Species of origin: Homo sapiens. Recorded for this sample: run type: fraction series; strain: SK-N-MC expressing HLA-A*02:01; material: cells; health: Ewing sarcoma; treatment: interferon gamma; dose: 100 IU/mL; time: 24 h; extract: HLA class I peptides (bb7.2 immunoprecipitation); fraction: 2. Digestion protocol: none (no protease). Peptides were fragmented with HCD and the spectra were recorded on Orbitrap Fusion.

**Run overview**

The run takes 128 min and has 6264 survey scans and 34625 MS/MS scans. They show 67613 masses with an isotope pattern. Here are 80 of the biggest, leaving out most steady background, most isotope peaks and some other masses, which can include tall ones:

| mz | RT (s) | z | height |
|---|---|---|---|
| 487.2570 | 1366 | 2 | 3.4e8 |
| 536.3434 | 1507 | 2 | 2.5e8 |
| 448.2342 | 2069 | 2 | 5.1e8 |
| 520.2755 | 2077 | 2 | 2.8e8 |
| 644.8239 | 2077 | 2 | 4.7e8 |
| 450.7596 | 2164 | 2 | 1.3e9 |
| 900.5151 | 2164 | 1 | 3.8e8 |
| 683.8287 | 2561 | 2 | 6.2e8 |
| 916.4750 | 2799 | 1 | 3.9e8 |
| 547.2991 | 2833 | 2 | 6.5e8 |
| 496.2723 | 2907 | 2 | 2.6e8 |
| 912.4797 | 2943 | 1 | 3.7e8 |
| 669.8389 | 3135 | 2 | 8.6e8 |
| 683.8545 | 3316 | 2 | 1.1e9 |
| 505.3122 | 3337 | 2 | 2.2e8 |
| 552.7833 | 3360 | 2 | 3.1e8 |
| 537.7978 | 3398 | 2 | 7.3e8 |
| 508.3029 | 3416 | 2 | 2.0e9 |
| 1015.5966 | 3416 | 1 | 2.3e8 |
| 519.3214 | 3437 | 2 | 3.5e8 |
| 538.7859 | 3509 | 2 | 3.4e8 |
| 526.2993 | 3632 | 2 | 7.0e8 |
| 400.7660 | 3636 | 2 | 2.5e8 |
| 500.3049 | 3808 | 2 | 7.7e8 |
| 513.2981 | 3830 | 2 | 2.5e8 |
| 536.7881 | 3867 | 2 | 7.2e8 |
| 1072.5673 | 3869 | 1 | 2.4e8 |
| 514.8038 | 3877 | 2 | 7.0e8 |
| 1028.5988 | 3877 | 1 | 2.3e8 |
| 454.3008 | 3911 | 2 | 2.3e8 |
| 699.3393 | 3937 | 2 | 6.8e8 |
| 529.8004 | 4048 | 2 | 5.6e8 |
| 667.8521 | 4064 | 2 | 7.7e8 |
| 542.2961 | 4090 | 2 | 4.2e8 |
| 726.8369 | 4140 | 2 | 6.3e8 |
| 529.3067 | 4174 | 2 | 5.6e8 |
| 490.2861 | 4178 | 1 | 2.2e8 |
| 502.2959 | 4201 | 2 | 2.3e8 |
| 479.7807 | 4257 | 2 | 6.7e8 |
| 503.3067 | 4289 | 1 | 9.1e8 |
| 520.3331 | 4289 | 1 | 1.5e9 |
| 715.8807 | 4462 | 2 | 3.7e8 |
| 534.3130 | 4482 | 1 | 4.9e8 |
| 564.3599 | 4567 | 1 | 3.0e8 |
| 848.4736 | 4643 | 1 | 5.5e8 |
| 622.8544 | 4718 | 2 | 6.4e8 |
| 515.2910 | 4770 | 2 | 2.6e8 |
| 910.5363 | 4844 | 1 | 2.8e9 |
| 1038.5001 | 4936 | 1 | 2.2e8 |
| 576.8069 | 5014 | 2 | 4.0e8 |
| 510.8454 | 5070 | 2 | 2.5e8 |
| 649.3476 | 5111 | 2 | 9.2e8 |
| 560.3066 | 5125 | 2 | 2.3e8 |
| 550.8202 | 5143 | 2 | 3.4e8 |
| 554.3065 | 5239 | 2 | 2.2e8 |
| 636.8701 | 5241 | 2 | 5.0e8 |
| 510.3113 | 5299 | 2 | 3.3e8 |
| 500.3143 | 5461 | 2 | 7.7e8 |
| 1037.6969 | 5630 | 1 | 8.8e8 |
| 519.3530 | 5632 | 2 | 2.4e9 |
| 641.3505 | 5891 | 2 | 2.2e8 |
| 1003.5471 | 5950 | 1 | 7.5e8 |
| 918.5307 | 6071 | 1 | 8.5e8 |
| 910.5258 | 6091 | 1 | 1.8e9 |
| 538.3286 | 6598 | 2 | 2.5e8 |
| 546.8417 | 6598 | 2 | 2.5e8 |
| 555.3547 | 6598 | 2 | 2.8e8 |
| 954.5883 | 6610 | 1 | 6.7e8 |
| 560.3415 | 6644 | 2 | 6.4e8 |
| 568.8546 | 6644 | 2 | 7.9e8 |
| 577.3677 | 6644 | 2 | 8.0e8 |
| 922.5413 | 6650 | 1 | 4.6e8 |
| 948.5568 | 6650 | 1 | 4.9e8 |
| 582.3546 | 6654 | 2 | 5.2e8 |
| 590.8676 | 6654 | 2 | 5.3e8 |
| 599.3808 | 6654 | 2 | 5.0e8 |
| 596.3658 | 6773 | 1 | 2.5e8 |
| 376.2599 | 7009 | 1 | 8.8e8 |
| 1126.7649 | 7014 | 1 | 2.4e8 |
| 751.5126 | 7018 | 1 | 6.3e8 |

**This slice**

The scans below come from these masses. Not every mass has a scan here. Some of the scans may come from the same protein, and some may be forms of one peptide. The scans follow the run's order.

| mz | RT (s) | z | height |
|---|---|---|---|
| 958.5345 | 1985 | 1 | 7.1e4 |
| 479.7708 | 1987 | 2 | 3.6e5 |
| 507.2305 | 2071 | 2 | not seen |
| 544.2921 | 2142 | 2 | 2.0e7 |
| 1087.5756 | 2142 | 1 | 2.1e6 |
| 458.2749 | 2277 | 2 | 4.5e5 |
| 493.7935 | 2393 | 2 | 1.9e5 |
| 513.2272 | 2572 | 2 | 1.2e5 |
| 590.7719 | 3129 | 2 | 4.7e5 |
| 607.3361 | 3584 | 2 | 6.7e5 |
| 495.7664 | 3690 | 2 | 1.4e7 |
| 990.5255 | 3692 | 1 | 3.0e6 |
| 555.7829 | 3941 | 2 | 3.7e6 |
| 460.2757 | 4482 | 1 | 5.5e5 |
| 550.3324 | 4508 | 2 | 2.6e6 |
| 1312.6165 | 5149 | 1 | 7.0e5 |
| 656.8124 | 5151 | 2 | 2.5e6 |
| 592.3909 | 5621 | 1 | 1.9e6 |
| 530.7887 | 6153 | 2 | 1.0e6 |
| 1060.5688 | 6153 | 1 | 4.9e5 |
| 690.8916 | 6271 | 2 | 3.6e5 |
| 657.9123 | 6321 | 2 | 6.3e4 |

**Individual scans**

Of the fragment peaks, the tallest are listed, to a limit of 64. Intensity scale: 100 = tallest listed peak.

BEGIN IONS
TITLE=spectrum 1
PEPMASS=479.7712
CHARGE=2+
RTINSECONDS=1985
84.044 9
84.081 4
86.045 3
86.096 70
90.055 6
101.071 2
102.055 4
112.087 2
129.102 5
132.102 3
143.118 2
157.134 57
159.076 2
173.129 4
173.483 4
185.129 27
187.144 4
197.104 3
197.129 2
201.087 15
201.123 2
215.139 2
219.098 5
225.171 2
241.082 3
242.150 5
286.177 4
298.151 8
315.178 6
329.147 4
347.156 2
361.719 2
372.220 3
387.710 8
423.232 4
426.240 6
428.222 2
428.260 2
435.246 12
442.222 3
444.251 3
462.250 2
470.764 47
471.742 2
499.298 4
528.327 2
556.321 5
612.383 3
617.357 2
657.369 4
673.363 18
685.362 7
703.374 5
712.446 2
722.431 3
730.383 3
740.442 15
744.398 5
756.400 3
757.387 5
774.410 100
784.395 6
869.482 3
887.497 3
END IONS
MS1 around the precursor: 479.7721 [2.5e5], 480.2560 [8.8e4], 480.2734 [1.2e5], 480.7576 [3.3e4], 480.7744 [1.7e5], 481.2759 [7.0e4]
Match: ALTGRIQEA (very high, 99%)
Ion assignments: 774.410 (y7); 86.096 (imm L/I); 157.134 (a2); 470.764 (p-18^2+); 185.129 (b2); 673.363 (y6); 201.087 (y2-18); 740.442 (b7); 435.246 (b8^2+); 84.044 (imm E-18); 387.710 (y7^2+); 426.240 (b8-18^2+); 315.178 (int(TGR)); 90.055 (y1); 242.150 (int(IQ)); 757.387 (y7-17); 219.098 (y2); 499.298 (b5); 187.144 (int(LT-28)); 286.177 (b3); 329.147 (y3-18); 102.055 (imm E); 756.400 (y7-18); 869.482 (b8); 887.497 (y8); 722.431 (b7-18); 612.383 (b6); 444.251 (y8^2+); 101.071 (imm Q); 215.139 (int(LT)); 361.719 (b7-18^2+); 197.129 (int(LT-18)); 347.156 (y3); 112.087 (imm R-17); 159.076 (int(TG)); 428.260 (int(LTGR)); 712.446 (a7)

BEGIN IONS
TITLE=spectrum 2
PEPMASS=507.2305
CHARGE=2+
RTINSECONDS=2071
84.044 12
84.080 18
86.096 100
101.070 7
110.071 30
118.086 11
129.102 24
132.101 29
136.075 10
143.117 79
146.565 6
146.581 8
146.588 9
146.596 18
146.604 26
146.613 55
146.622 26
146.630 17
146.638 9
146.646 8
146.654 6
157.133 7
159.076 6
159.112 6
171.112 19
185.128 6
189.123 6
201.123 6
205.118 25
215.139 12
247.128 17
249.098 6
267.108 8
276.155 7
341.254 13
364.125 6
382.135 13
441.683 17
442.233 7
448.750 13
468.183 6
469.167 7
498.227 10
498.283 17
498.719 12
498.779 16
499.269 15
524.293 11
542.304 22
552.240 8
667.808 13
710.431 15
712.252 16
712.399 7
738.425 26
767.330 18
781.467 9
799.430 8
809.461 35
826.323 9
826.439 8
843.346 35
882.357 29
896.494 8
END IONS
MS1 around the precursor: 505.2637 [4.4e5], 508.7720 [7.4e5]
Match: GLDEHSQDL (very high, 99%)
Ion assignments: 86.096 (imm L/I); 143.117 (a2); 843.346 (y7); 110.071 (imm H); 882.357 (b8); 132.101 (y1); 171.112 (b2); 767.330 (b7); 441.683 (b8^2+); 247.128 (y2); 382.135 (int(DEH)); 84.044 (imm E-18); 498.719 (p-17^2+); 498.227 (p-18^2+); 826.323 (y7-17); 552.240 (b5); 101.070 (imm Q); 469.167 (int(DEHS)); 364.125 (int(DEH-18)); 468.183 (int(HSQD))

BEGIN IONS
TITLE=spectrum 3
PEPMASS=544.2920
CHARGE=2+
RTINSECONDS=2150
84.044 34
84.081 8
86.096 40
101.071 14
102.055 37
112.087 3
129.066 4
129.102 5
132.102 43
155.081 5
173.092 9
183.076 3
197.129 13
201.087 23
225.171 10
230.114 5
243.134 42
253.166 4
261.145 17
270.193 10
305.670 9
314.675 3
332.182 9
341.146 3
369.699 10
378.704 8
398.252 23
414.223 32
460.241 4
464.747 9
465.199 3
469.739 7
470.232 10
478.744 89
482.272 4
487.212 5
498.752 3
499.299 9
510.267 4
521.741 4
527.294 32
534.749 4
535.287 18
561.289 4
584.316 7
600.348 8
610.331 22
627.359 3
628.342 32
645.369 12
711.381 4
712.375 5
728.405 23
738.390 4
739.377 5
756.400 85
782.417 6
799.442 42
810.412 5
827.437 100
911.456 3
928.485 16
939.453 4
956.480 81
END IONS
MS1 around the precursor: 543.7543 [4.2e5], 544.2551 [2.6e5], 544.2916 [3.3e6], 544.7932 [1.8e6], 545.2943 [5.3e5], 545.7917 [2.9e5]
Match: RIQETQAEL (very high, 99%)
Ion assignments: 827.437 (b7); 478.744 (b8^2+); 756.400 (b6); 956.480 (b8); 132.102 (y1); 243.134 (y2-18); 799.442 (a7); 86.096 (imm L/I); 102.055 (imm E); 84.044 (imm E-18); 628.342 (b5); 527.294 (b4); 414.223 (b7^2+); 201.087 (int(AE)); 728.405 (a6); 398.252 (b3); 610.331 (b5-18); 535.287 (p-18^2+); 261.145 (y2); 928.485 (a8); 101.071 (imm Q); 369.699 (b6-18^2+); 270.193 (b2); 470.232 (b8-17^2+); 332.182 (y3); 499.299 (a4); 305.670 (b5-18^2+); 173.092 (int(AE-28)); 378.704 (b6^2+); 600.348 (a5); 469.739 (b8-18^2+); 739.377 (b6-17); 810.412 (b7-17); 230.114 (int(TQ)); 487.212 (int(QETQ)); 939.453 (b8-17); 460.241 (y4); 253.166 (b2-17); 738.390 (b6-18); 510.267 (b4-17); 561.289 (y5); 314.675 (b5^2+); 183.076 (int(AE-18)); 112.087 (imm R-17)

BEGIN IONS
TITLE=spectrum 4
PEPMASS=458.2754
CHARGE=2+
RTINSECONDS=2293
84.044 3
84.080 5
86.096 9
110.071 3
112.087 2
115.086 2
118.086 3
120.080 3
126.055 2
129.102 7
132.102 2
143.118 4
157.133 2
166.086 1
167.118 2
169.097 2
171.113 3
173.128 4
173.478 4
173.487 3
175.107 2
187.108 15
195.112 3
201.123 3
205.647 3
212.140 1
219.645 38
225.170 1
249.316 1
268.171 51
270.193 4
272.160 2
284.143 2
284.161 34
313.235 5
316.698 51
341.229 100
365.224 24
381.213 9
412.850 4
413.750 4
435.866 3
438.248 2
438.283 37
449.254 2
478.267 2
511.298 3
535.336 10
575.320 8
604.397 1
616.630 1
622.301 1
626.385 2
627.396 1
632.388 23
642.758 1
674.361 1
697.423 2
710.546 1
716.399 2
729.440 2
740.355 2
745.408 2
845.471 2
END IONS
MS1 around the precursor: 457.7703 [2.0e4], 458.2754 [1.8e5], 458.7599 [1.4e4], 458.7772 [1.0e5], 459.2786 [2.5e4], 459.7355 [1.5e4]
Match: RLAPPPPPA (very high, 99%)
Ion assignments: 341.229 (b3); 316.698 (b6^2+); 268.171 (b5^2+); 219.645 (b4^2+); 438.283 (b4); 284.161 (y3); 365.224 (b7^2+); 632.388 (b6); 187.108 (y2); 535.336 (b5); 86.096 (imm L/I); 381.213 (y4); 575.320 (y6); 313.235 (a3); 270.193 (b2); 413.750 (b8^2+); 195.112 (int(PP)); 169.097 (y2-18); 729.440 (b7); 167.118 (int(PP-28)); 478.267 (y5); 112.087 (imm R-17); 604.397 (a6)

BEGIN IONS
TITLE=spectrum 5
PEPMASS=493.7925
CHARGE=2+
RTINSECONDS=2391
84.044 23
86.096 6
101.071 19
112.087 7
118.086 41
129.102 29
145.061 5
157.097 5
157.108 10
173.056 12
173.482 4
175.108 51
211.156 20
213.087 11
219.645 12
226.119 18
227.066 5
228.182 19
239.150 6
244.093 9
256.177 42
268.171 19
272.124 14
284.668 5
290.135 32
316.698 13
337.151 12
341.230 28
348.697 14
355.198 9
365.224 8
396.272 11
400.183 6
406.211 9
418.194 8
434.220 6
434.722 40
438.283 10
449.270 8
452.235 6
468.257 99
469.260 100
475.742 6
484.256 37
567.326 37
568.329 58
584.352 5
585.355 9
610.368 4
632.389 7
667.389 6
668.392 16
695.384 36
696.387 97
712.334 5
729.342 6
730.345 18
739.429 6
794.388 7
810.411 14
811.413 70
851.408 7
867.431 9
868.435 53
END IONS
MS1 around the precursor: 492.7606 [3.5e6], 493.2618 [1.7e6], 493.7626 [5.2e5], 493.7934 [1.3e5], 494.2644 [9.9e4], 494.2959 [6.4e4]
Relative to scan 4, this peptide measures about 71.03 Da heavier. Recurring here: scan 4's b3, b4, b5^2+, b6, b6^2+ and b7^2+. Moved by the same mass, divided by the ion's charge: scan 4's b8^2+ to 449.270 (b9^2+ here), y3 to 355.198 (y4 here).
Match: RLAPPPPPAA (high, 90%)
Ion assignments: 341.230 (b3); 268.171 (b5^2+); 316.698 (b6^2+); 438.283 (b4); 355.198 (y4); 365.224 (b7^2+); 449.270 (b9^2+); 632.389 (b6); 112.087 (imm R-17); 86.096 (imm L/I)
Probable second peptide in the scan: RVPDVQDGV [z=2] - 118.086 (y1); 175.108 (y2); 256.177 (b2); 290.135 (y3); 418.194 (y4); 468.257 (b4); 567.326 (b5); 695.384 (b6); 729.342 (y7); 810.411 (b7); 867.431 (b8)

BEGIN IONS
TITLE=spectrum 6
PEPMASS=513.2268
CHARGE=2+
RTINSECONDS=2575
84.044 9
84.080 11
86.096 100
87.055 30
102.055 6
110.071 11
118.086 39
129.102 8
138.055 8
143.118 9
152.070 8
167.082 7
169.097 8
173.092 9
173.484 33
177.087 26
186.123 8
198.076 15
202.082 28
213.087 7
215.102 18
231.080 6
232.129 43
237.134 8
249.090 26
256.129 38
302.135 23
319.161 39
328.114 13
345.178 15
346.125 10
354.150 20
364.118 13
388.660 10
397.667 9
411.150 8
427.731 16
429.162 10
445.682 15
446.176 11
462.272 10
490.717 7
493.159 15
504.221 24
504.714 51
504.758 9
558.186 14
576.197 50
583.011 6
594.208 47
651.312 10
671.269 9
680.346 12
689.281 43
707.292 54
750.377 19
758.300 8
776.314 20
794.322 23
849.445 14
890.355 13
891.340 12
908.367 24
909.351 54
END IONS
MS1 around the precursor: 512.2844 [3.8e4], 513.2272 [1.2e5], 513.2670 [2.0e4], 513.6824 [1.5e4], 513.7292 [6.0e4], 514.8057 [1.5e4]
Match: M[+15.9949]TDETISNV (very high, 99%)
Ion assignments: 86.096 (imm L/I); 707.292 (b6); 504.714 (p-17^2+); 576.197 (b5-18); 594.208 (b5); 689.281 (b6-18); 232.129 (y2); 319.161 (y3); 118.086 (y1); 87.055 (imm N); 202.082 (int(SN)); 249.090 (b2); 908.367 (b8); 504.221 (p-18^2+); 794.322 (b7); 302.135 (y3-17); 776.314 (b7-18); 215.102 (y2-17); 493.159 (b4); 890.355 (b8-18); 328.114 (int(TDE-18)); 364.118 (b3); 891.340 (b8-17); 346.125 (int(TDE)); 429.162 (b4-64); 84.044 (imm E-18); 102.055 (imm E); 231.080 (b2-18)

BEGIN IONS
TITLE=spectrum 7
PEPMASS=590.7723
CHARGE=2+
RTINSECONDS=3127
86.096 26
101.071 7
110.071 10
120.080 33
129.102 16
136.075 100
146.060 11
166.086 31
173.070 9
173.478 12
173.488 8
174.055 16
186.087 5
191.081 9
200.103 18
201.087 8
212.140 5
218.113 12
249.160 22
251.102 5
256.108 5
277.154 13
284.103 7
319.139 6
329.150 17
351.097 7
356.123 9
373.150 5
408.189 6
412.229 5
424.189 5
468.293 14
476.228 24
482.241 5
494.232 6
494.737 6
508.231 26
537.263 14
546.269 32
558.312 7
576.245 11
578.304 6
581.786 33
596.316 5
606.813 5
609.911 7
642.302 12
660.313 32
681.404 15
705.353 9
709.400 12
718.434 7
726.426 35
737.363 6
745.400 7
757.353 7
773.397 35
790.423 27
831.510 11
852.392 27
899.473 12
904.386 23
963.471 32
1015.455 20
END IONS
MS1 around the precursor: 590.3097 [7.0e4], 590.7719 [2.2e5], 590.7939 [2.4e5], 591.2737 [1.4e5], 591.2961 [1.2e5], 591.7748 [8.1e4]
Match: YLM[+15.9949]KNADYF (very high, 99%)
Ion assignments: 136.075 (imm Y); 120.080 (imm F); 166.086 (y1); 852.392 (b7); 508.231 (b8^2+); 86.096 (imm L/I); 904.386 (y7); 249.160 (a2); 1015.455 (b8); 329.150 (y2); 277.154 (b2); 757.353 (y6); 737.363 (b6); 424.189 (b3)

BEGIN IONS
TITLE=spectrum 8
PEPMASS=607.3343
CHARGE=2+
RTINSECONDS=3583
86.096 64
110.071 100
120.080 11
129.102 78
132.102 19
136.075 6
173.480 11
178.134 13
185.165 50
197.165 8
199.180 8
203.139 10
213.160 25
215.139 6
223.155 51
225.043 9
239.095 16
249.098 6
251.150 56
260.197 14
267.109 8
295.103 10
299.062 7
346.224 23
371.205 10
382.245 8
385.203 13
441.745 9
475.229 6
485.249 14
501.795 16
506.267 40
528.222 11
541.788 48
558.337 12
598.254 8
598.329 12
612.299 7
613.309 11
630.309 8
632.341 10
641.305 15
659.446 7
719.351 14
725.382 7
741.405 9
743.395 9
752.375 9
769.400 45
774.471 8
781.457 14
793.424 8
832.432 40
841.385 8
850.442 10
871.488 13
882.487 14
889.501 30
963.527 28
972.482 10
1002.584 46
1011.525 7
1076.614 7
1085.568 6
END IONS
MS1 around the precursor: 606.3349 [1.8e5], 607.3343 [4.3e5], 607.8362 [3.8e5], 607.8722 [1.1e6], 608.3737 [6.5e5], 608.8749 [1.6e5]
Match: KLFNEHIEAL (very high, 99%)
Ion assignments: 110.071 (imm H); 86.096 (imm L/I); 541.788 (b9^2+); 769.400 (b6); 506.267 (b8^2+); 132.102 (y1); 882.487 (b7); 385.203 (b6^2+); 598.329 (p-18^2+); 528.222 (int(FNEH)); 120.080 (imm F); 972.482 (y8); 632.341 (b5); 203.139 (y2); 752.375 (b6-17); 441.745 (b7^2+); 741.405 (a6); 1011.525 (b8); 1085.568 (y9)

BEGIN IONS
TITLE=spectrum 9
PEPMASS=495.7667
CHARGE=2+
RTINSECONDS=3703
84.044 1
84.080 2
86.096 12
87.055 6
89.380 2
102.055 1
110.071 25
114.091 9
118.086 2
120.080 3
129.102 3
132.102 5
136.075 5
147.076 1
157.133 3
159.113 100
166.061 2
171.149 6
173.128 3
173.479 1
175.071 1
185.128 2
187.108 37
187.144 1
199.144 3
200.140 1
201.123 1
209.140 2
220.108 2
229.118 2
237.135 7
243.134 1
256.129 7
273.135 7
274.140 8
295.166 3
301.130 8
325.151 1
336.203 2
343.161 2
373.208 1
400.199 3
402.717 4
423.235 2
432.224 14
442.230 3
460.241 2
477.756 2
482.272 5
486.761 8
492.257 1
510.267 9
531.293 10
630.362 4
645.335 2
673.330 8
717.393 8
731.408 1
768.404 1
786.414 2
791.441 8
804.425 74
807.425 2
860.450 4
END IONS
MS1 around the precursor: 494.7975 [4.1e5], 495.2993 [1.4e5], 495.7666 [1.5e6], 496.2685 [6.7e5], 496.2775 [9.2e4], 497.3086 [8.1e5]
Match: SVSSVVHYL (very high, 99%)
Ion assignments: 159.113 (a2); 804.425 (y7); 187.108 (b2); 110.071 (imm H); 432.224 (y3); 86.096 (imm L/I); 531.293 (y4); 114.091 (y1-18); 486.761 (p-18^2+); 717.393 (y6); 274.140 (b3); 301.130 (int(HY)); 256.129 (b3-18); 237.135 (int(VH)); 273.135 (int(HY-28)); 171.149 (int(VV-28)); 136.075 (imm Y); 132.102 (y1); 630.362 (y5); 402.717 (y7^2+); 199.144 (int(VV)); 442.230 (b5-18); 400.199 (int(VHY)); 295.166 (y2); 786.414 (y7-18); 209.140 (int(VH-28)); 343.161 (b4-18); 460.241 (b5); 336.203 (int(VVH)); 423.235 (int(SVVH)); 373.208 (int(VSSV)); 175.071 (int(SS)); 147.076 (int(SS-28))

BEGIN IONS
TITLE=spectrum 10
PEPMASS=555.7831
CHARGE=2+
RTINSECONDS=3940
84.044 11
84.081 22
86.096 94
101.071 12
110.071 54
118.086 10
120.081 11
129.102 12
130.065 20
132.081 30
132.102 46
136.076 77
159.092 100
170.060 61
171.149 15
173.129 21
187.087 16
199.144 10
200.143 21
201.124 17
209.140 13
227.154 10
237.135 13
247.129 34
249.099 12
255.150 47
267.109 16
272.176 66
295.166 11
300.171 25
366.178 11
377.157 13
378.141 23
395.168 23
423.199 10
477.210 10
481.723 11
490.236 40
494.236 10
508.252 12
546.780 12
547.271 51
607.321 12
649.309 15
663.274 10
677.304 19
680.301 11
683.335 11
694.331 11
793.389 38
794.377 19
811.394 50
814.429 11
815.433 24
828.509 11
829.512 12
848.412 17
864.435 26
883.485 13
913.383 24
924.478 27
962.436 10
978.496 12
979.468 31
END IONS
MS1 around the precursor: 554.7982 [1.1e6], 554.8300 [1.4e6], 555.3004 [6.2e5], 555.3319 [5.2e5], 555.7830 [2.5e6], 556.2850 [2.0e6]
Match: WLQEHVADL (very high, 99%)
Ion assignments: 159.092 (imm W); 86.096 (imm L/I); 272.176 (a2); 110.071 (imm H); 547.271 (p-17^2+); 811.394 (y7); 132.102 (y1); 490.236 (b8^2+); 247.129 (y2); 979.468 (b8); 924.478 (y8); 864.435 (b7); 300.171 (b2); 395.168 (int(QEH)); 677.304 (b5-17); 267.109 (int(EH)); 209.140 (int(HV-28)); 237.135 (int(HV)); 377.157 (int(QEH-18)); 546.780 (p-18^2+); 249.099 (int(EH-18)); 508.252 (int(LQEH)); 101.071 (imm Q); 694.331 (b5); 366.178 (int(EHV)); 481.723 (b8-17^2+); 683.335 (y6); 84.044 (imm E-18); 962.436 (b8-17); 423.199 (int(HVAD)); 494.236 (int(QEHV))

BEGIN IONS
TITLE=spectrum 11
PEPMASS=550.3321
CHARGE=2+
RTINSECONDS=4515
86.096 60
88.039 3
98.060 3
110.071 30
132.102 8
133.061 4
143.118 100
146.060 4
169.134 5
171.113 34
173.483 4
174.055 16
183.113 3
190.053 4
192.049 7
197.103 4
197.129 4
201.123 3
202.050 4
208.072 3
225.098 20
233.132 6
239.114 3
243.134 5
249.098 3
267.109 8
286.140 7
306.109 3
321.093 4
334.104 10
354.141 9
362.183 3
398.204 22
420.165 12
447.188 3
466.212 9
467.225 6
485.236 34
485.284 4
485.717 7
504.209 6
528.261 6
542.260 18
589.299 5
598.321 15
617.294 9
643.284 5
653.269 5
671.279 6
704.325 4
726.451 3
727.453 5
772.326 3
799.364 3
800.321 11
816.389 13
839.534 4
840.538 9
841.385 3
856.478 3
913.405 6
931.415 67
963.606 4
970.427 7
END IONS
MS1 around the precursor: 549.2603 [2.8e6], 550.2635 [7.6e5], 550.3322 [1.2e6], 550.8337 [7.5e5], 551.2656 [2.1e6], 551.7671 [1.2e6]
Match: no reliable match

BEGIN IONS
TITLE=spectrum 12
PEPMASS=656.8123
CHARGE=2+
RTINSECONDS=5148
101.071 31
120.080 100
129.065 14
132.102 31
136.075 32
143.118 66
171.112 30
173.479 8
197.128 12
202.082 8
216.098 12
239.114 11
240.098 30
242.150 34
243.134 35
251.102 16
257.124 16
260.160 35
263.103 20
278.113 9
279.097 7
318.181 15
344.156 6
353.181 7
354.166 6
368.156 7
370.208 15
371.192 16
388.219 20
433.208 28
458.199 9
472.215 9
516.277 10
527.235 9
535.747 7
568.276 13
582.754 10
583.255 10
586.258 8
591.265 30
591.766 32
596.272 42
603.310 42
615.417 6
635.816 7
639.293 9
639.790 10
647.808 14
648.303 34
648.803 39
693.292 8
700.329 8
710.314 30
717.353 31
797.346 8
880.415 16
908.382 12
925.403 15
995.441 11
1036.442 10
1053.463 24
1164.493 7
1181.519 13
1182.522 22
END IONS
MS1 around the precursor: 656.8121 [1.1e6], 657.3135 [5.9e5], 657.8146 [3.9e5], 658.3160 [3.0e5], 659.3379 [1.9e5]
Match: GLFDYNSQQQL (very high, 99%)
Ion assignments: 120.080 (imm F); 143.118 (a2); 603.310 (y5); 596.272 (b5); 648.803 (p-17^2+ isotope); 243.134 (y2-17); 260.160 (y2); 648.303 (p-17^2+); 242.150 (y2-18); 136.075 (imm Y); 132.102 (y1); 717.353 (y6); 101.071 (imm Q); 171.112 (b2); 710.314 (b6); 433.208 (b4); 1053.463 (b9); 388.219 (y3); 263.103 (int(FD)); 257.124 (int(QQ)); 251.102 (int(DY-28)); 880.415 (y7); 371.192 (y3-17); 370.208 (y3-18); 318.181 (b3); 925.403 (b8); 647.808 (p-18^2+); 568.276 (a5); 1181.519 (b10); 908.382 (b8-17); 216.098 (int(SQ)); 995.441 (y8); 1036.442 (b9-17); 516.277 (y4); 458.199 (int(NSQQ)); 278.113 (int(YN)); 472.215 (int(SQQQ)); 693.292 (b6-17); 202.082 (int(NS)); 700.329 (y6-17); 797.346 (b7); 279.097 (int(DY)); 1164.493 (b10-17); 344.156 (int(SQQ))

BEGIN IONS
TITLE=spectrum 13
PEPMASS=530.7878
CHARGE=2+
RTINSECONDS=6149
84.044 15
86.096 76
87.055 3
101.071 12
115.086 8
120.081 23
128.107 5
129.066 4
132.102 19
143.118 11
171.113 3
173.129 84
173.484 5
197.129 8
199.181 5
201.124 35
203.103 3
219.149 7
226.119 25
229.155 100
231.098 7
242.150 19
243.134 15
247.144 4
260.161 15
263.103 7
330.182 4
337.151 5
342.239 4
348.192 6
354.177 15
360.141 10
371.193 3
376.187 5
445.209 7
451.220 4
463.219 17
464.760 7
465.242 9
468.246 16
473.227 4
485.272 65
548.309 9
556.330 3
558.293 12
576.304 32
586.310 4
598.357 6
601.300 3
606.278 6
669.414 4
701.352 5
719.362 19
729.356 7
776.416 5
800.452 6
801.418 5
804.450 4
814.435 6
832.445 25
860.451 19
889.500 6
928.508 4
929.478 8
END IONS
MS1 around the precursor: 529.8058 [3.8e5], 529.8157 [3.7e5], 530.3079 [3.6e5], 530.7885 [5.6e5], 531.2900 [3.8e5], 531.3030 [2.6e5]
Match: SIFDLPQQI (very high, 99%)
Ion assignments: 173.129 (a2); 86.096 (imm L/I); 485.272 (y4); 201.124 (b2); 576.304 (b5); 226.119 (int(PQ)); 120.081 (imm F); 132.102 (y1); 242.150 (y2-18); 860.451 (y7); 463.219 (b4); 468.246 (y4-17); 84.044 (imm Q-17); 260.161 (y2); 354.177 (int(PQQ)); 243.134 (y2-17); 101.071 (imm Q); 558.293 (b5-18); 548.309 (a5); 929.478 (b8); 445.209 (b4-18); 263.103 (int(FD)); 348.192 (b3); 598.357 (y5); 376.187 (int(IFD)); 801.418 (b7); 330.182 (b3-18); 371.193 (y3-17)

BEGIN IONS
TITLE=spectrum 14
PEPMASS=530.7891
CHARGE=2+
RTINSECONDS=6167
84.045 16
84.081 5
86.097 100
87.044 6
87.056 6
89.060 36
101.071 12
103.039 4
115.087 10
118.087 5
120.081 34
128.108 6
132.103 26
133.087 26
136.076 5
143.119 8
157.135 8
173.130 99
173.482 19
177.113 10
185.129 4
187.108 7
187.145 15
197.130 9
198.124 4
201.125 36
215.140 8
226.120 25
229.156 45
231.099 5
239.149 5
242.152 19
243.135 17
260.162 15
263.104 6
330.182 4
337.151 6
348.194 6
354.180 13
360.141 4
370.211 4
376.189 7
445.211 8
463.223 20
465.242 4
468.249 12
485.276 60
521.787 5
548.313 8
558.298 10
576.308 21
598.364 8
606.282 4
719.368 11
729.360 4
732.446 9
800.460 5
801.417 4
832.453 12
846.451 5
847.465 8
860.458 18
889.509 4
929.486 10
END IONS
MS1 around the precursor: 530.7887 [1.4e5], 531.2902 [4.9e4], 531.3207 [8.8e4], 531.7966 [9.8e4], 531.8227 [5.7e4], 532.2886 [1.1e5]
Same precursor as scan 13 and at about the same time. Shared peaks include scan 13's b5, b7, b8, y1, y2, y4, y5 and y7.
Match: SIFDLPQQI (very high, 99%)
Ion assignments: 86.097 (imm L/I); 173.130 (a2); 485.276 (y4); 201.125 (b2); 120.081 (imm F); 132.103 (y1); 226.120 (int(PQ)); 576.308 (b5); 463.223 (b4); 242.152 (y2-18); 860.458 (y7); 243.135 (y2-17); 84.045 (imm Q-17); 260.162 (y2); 354.180 (int(PQQ)); 468.249 (y4-17); 101.071 (imm Q); 929.486 (b8); 558.298 (b5-18); 548.313 (a5); 445.211 (b4-18); 598.364 (y5); 376.189 (int(IFD)); 263.104 (int(FD)); 348.194 (b3); 521.787 (p-18^2+); 330.182 (b3-18); 370.211 (y3-18); 801.417 (b7); 198.124 (int(PQ-28))

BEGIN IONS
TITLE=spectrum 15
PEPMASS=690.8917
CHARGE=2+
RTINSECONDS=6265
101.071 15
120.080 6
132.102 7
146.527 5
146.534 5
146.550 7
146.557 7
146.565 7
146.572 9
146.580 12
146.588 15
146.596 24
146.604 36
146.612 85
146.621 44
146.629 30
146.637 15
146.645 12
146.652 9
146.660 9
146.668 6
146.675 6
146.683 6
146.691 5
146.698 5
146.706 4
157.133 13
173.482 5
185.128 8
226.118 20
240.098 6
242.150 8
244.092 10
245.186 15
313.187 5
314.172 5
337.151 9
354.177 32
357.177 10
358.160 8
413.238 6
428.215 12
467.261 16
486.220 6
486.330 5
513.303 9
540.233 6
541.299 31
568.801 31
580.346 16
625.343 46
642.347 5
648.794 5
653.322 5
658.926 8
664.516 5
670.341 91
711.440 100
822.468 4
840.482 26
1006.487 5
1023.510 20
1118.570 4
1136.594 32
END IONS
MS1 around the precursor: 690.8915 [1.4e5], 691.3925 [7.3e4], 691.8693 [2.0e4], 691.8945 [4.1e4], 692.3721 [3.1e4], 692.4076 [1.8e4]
Match: ALQDLEPQQLLL (very high, 99%)
Ion assignments: 711.440 (y6); 670.341 (b6); 354.177 (int(PQQ)); 1136.594 (b10); 541.299 (b5); 840.482 (y7); 1023.510 (b9); 467.261 (int(PQQL)); 580.346 (int(PQQLL)); 245.186 (y2); 101.071 (imm Q); 157.133 (a2); 428.215 (b4); 357.177 (int(LQD)); 513.303 (a5); 185.128 (b2); 358.160 (int(DLE)); 132.102 (y1); 486.220 (int(QDLE)); 313.187 (b3); 642.347 (a6); 1006.487 (b9-17); 486.330 (y4); 822.468 (y7-18)

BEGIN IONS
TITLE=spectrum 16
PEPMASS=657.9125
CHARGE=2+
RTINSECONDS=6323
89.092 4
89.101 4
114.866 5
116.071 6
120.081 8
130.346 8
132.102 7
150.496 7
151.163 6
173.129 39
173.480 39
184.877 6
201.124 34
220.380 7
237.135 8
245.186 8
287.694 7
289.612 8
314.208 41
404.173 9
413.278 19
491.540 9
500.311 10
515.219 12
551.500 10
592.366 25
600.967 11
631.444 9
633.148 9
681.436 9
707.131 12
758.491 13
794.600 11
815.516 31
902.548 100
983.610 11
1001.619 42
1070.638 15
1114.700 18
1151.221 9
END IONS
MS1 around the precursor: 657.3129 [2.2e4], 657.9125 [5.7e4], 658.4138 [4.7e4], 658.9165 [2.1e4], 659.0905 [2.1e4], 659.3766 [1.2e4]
Match: SLLVSGPRLFLL (very high, 99%)
Ion assignments: 902.548 (y8); 1001.619 (y9); 314.208 (b3); 173.129 (a2); 201.124 (b2); 815.516 (y7); 592.366 (b11^2+); 413.278 (b4); 1114.700 (y10); 1070.638 (b10); 758.491 (y6); 983.610 (y9-18); 500.311 (b5); 245.186 (y2); 120.081 (imm F); 132.102 (y1)

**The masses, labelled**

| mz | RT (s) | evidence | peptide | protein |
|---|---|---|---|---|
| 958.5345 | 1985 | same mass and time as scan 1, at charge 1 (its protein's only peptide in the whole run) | ALTGRIQEA | MDH2 (rests on one peptide) |
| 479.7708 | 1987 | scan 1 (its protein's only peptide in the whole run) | ALTGRIQEA | MDH2 (rests on one peptide) |
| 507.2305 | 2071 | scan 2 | GLDEHSQDL | APOBEC3G |
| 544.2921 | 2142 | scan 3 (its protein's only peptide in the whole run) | RIQETQAEL | MCM6 (rests on one peptide) |
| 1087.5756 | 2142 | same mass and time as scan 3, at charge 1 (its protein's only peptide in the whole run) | RIQETQAEL | MCM6 (rests on one peptide) |
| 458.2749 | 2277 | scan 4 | RLAPPPPPA | FBRS |
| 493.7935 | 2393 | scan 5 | RLAPPPPPAA | FBRS |
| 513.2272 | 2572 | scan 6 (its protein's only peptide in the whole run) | M[+15.9949]TDETISNV | SAR1A (rests on one peptide) |
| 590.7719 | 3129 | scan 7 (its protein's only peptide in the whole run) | YLM[+15.9949]KNADYF | OTUD5 (rests on one peptide) |
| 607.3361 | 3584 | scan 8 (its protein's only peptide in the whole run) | KLFNEHIEAL | TCERG1 (rests on one peptide) |
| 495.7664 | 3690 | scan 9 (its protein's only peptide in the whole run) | SVSSVVHYL | BAZ1A (rests on one peptide) |
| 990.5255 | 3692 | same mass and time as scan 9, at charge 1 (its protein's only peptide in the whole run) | SVSSVVHYL | BAZ1A (rests on one peptide) |
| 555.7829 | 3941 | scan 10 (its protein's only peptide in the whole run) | WLQEHVADL | SLC30A6 (rests on one peptide) |
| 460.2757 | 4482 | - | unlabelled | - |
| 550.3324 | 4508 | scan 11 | unlabelled | - |
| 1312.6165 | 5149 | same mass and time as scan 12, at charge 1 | GLFDYNSQQQL | PUM2 (or a close relative) |
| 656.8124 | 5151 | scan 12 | GLFDYNSQQQL | PUM2 (or a close relative) |
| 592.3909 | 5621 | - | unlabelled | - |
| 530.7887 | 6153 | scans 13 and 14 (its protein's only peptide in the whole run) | SIFDLPQQI | ZNF223 (rests on one peptide) |
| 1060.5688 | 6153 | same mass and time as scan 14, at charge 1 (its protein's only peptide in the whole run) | SIFDLPQQI | ZNF223 (rests on one peptide) |
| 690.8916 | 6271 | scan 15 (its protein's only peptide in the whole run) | ALQDLEPQQLLL | INTS1 (rests on one peptide) |
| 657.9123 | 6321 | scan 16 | SLLVSGPRLFLL | RHBDD2 |

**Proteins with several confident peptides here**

- Scans 4 and 5: 2 peptides of Probable fibrosin-1 (FBRS, Q9HAH7). These scans cover residues 408-417 of its 460 residues.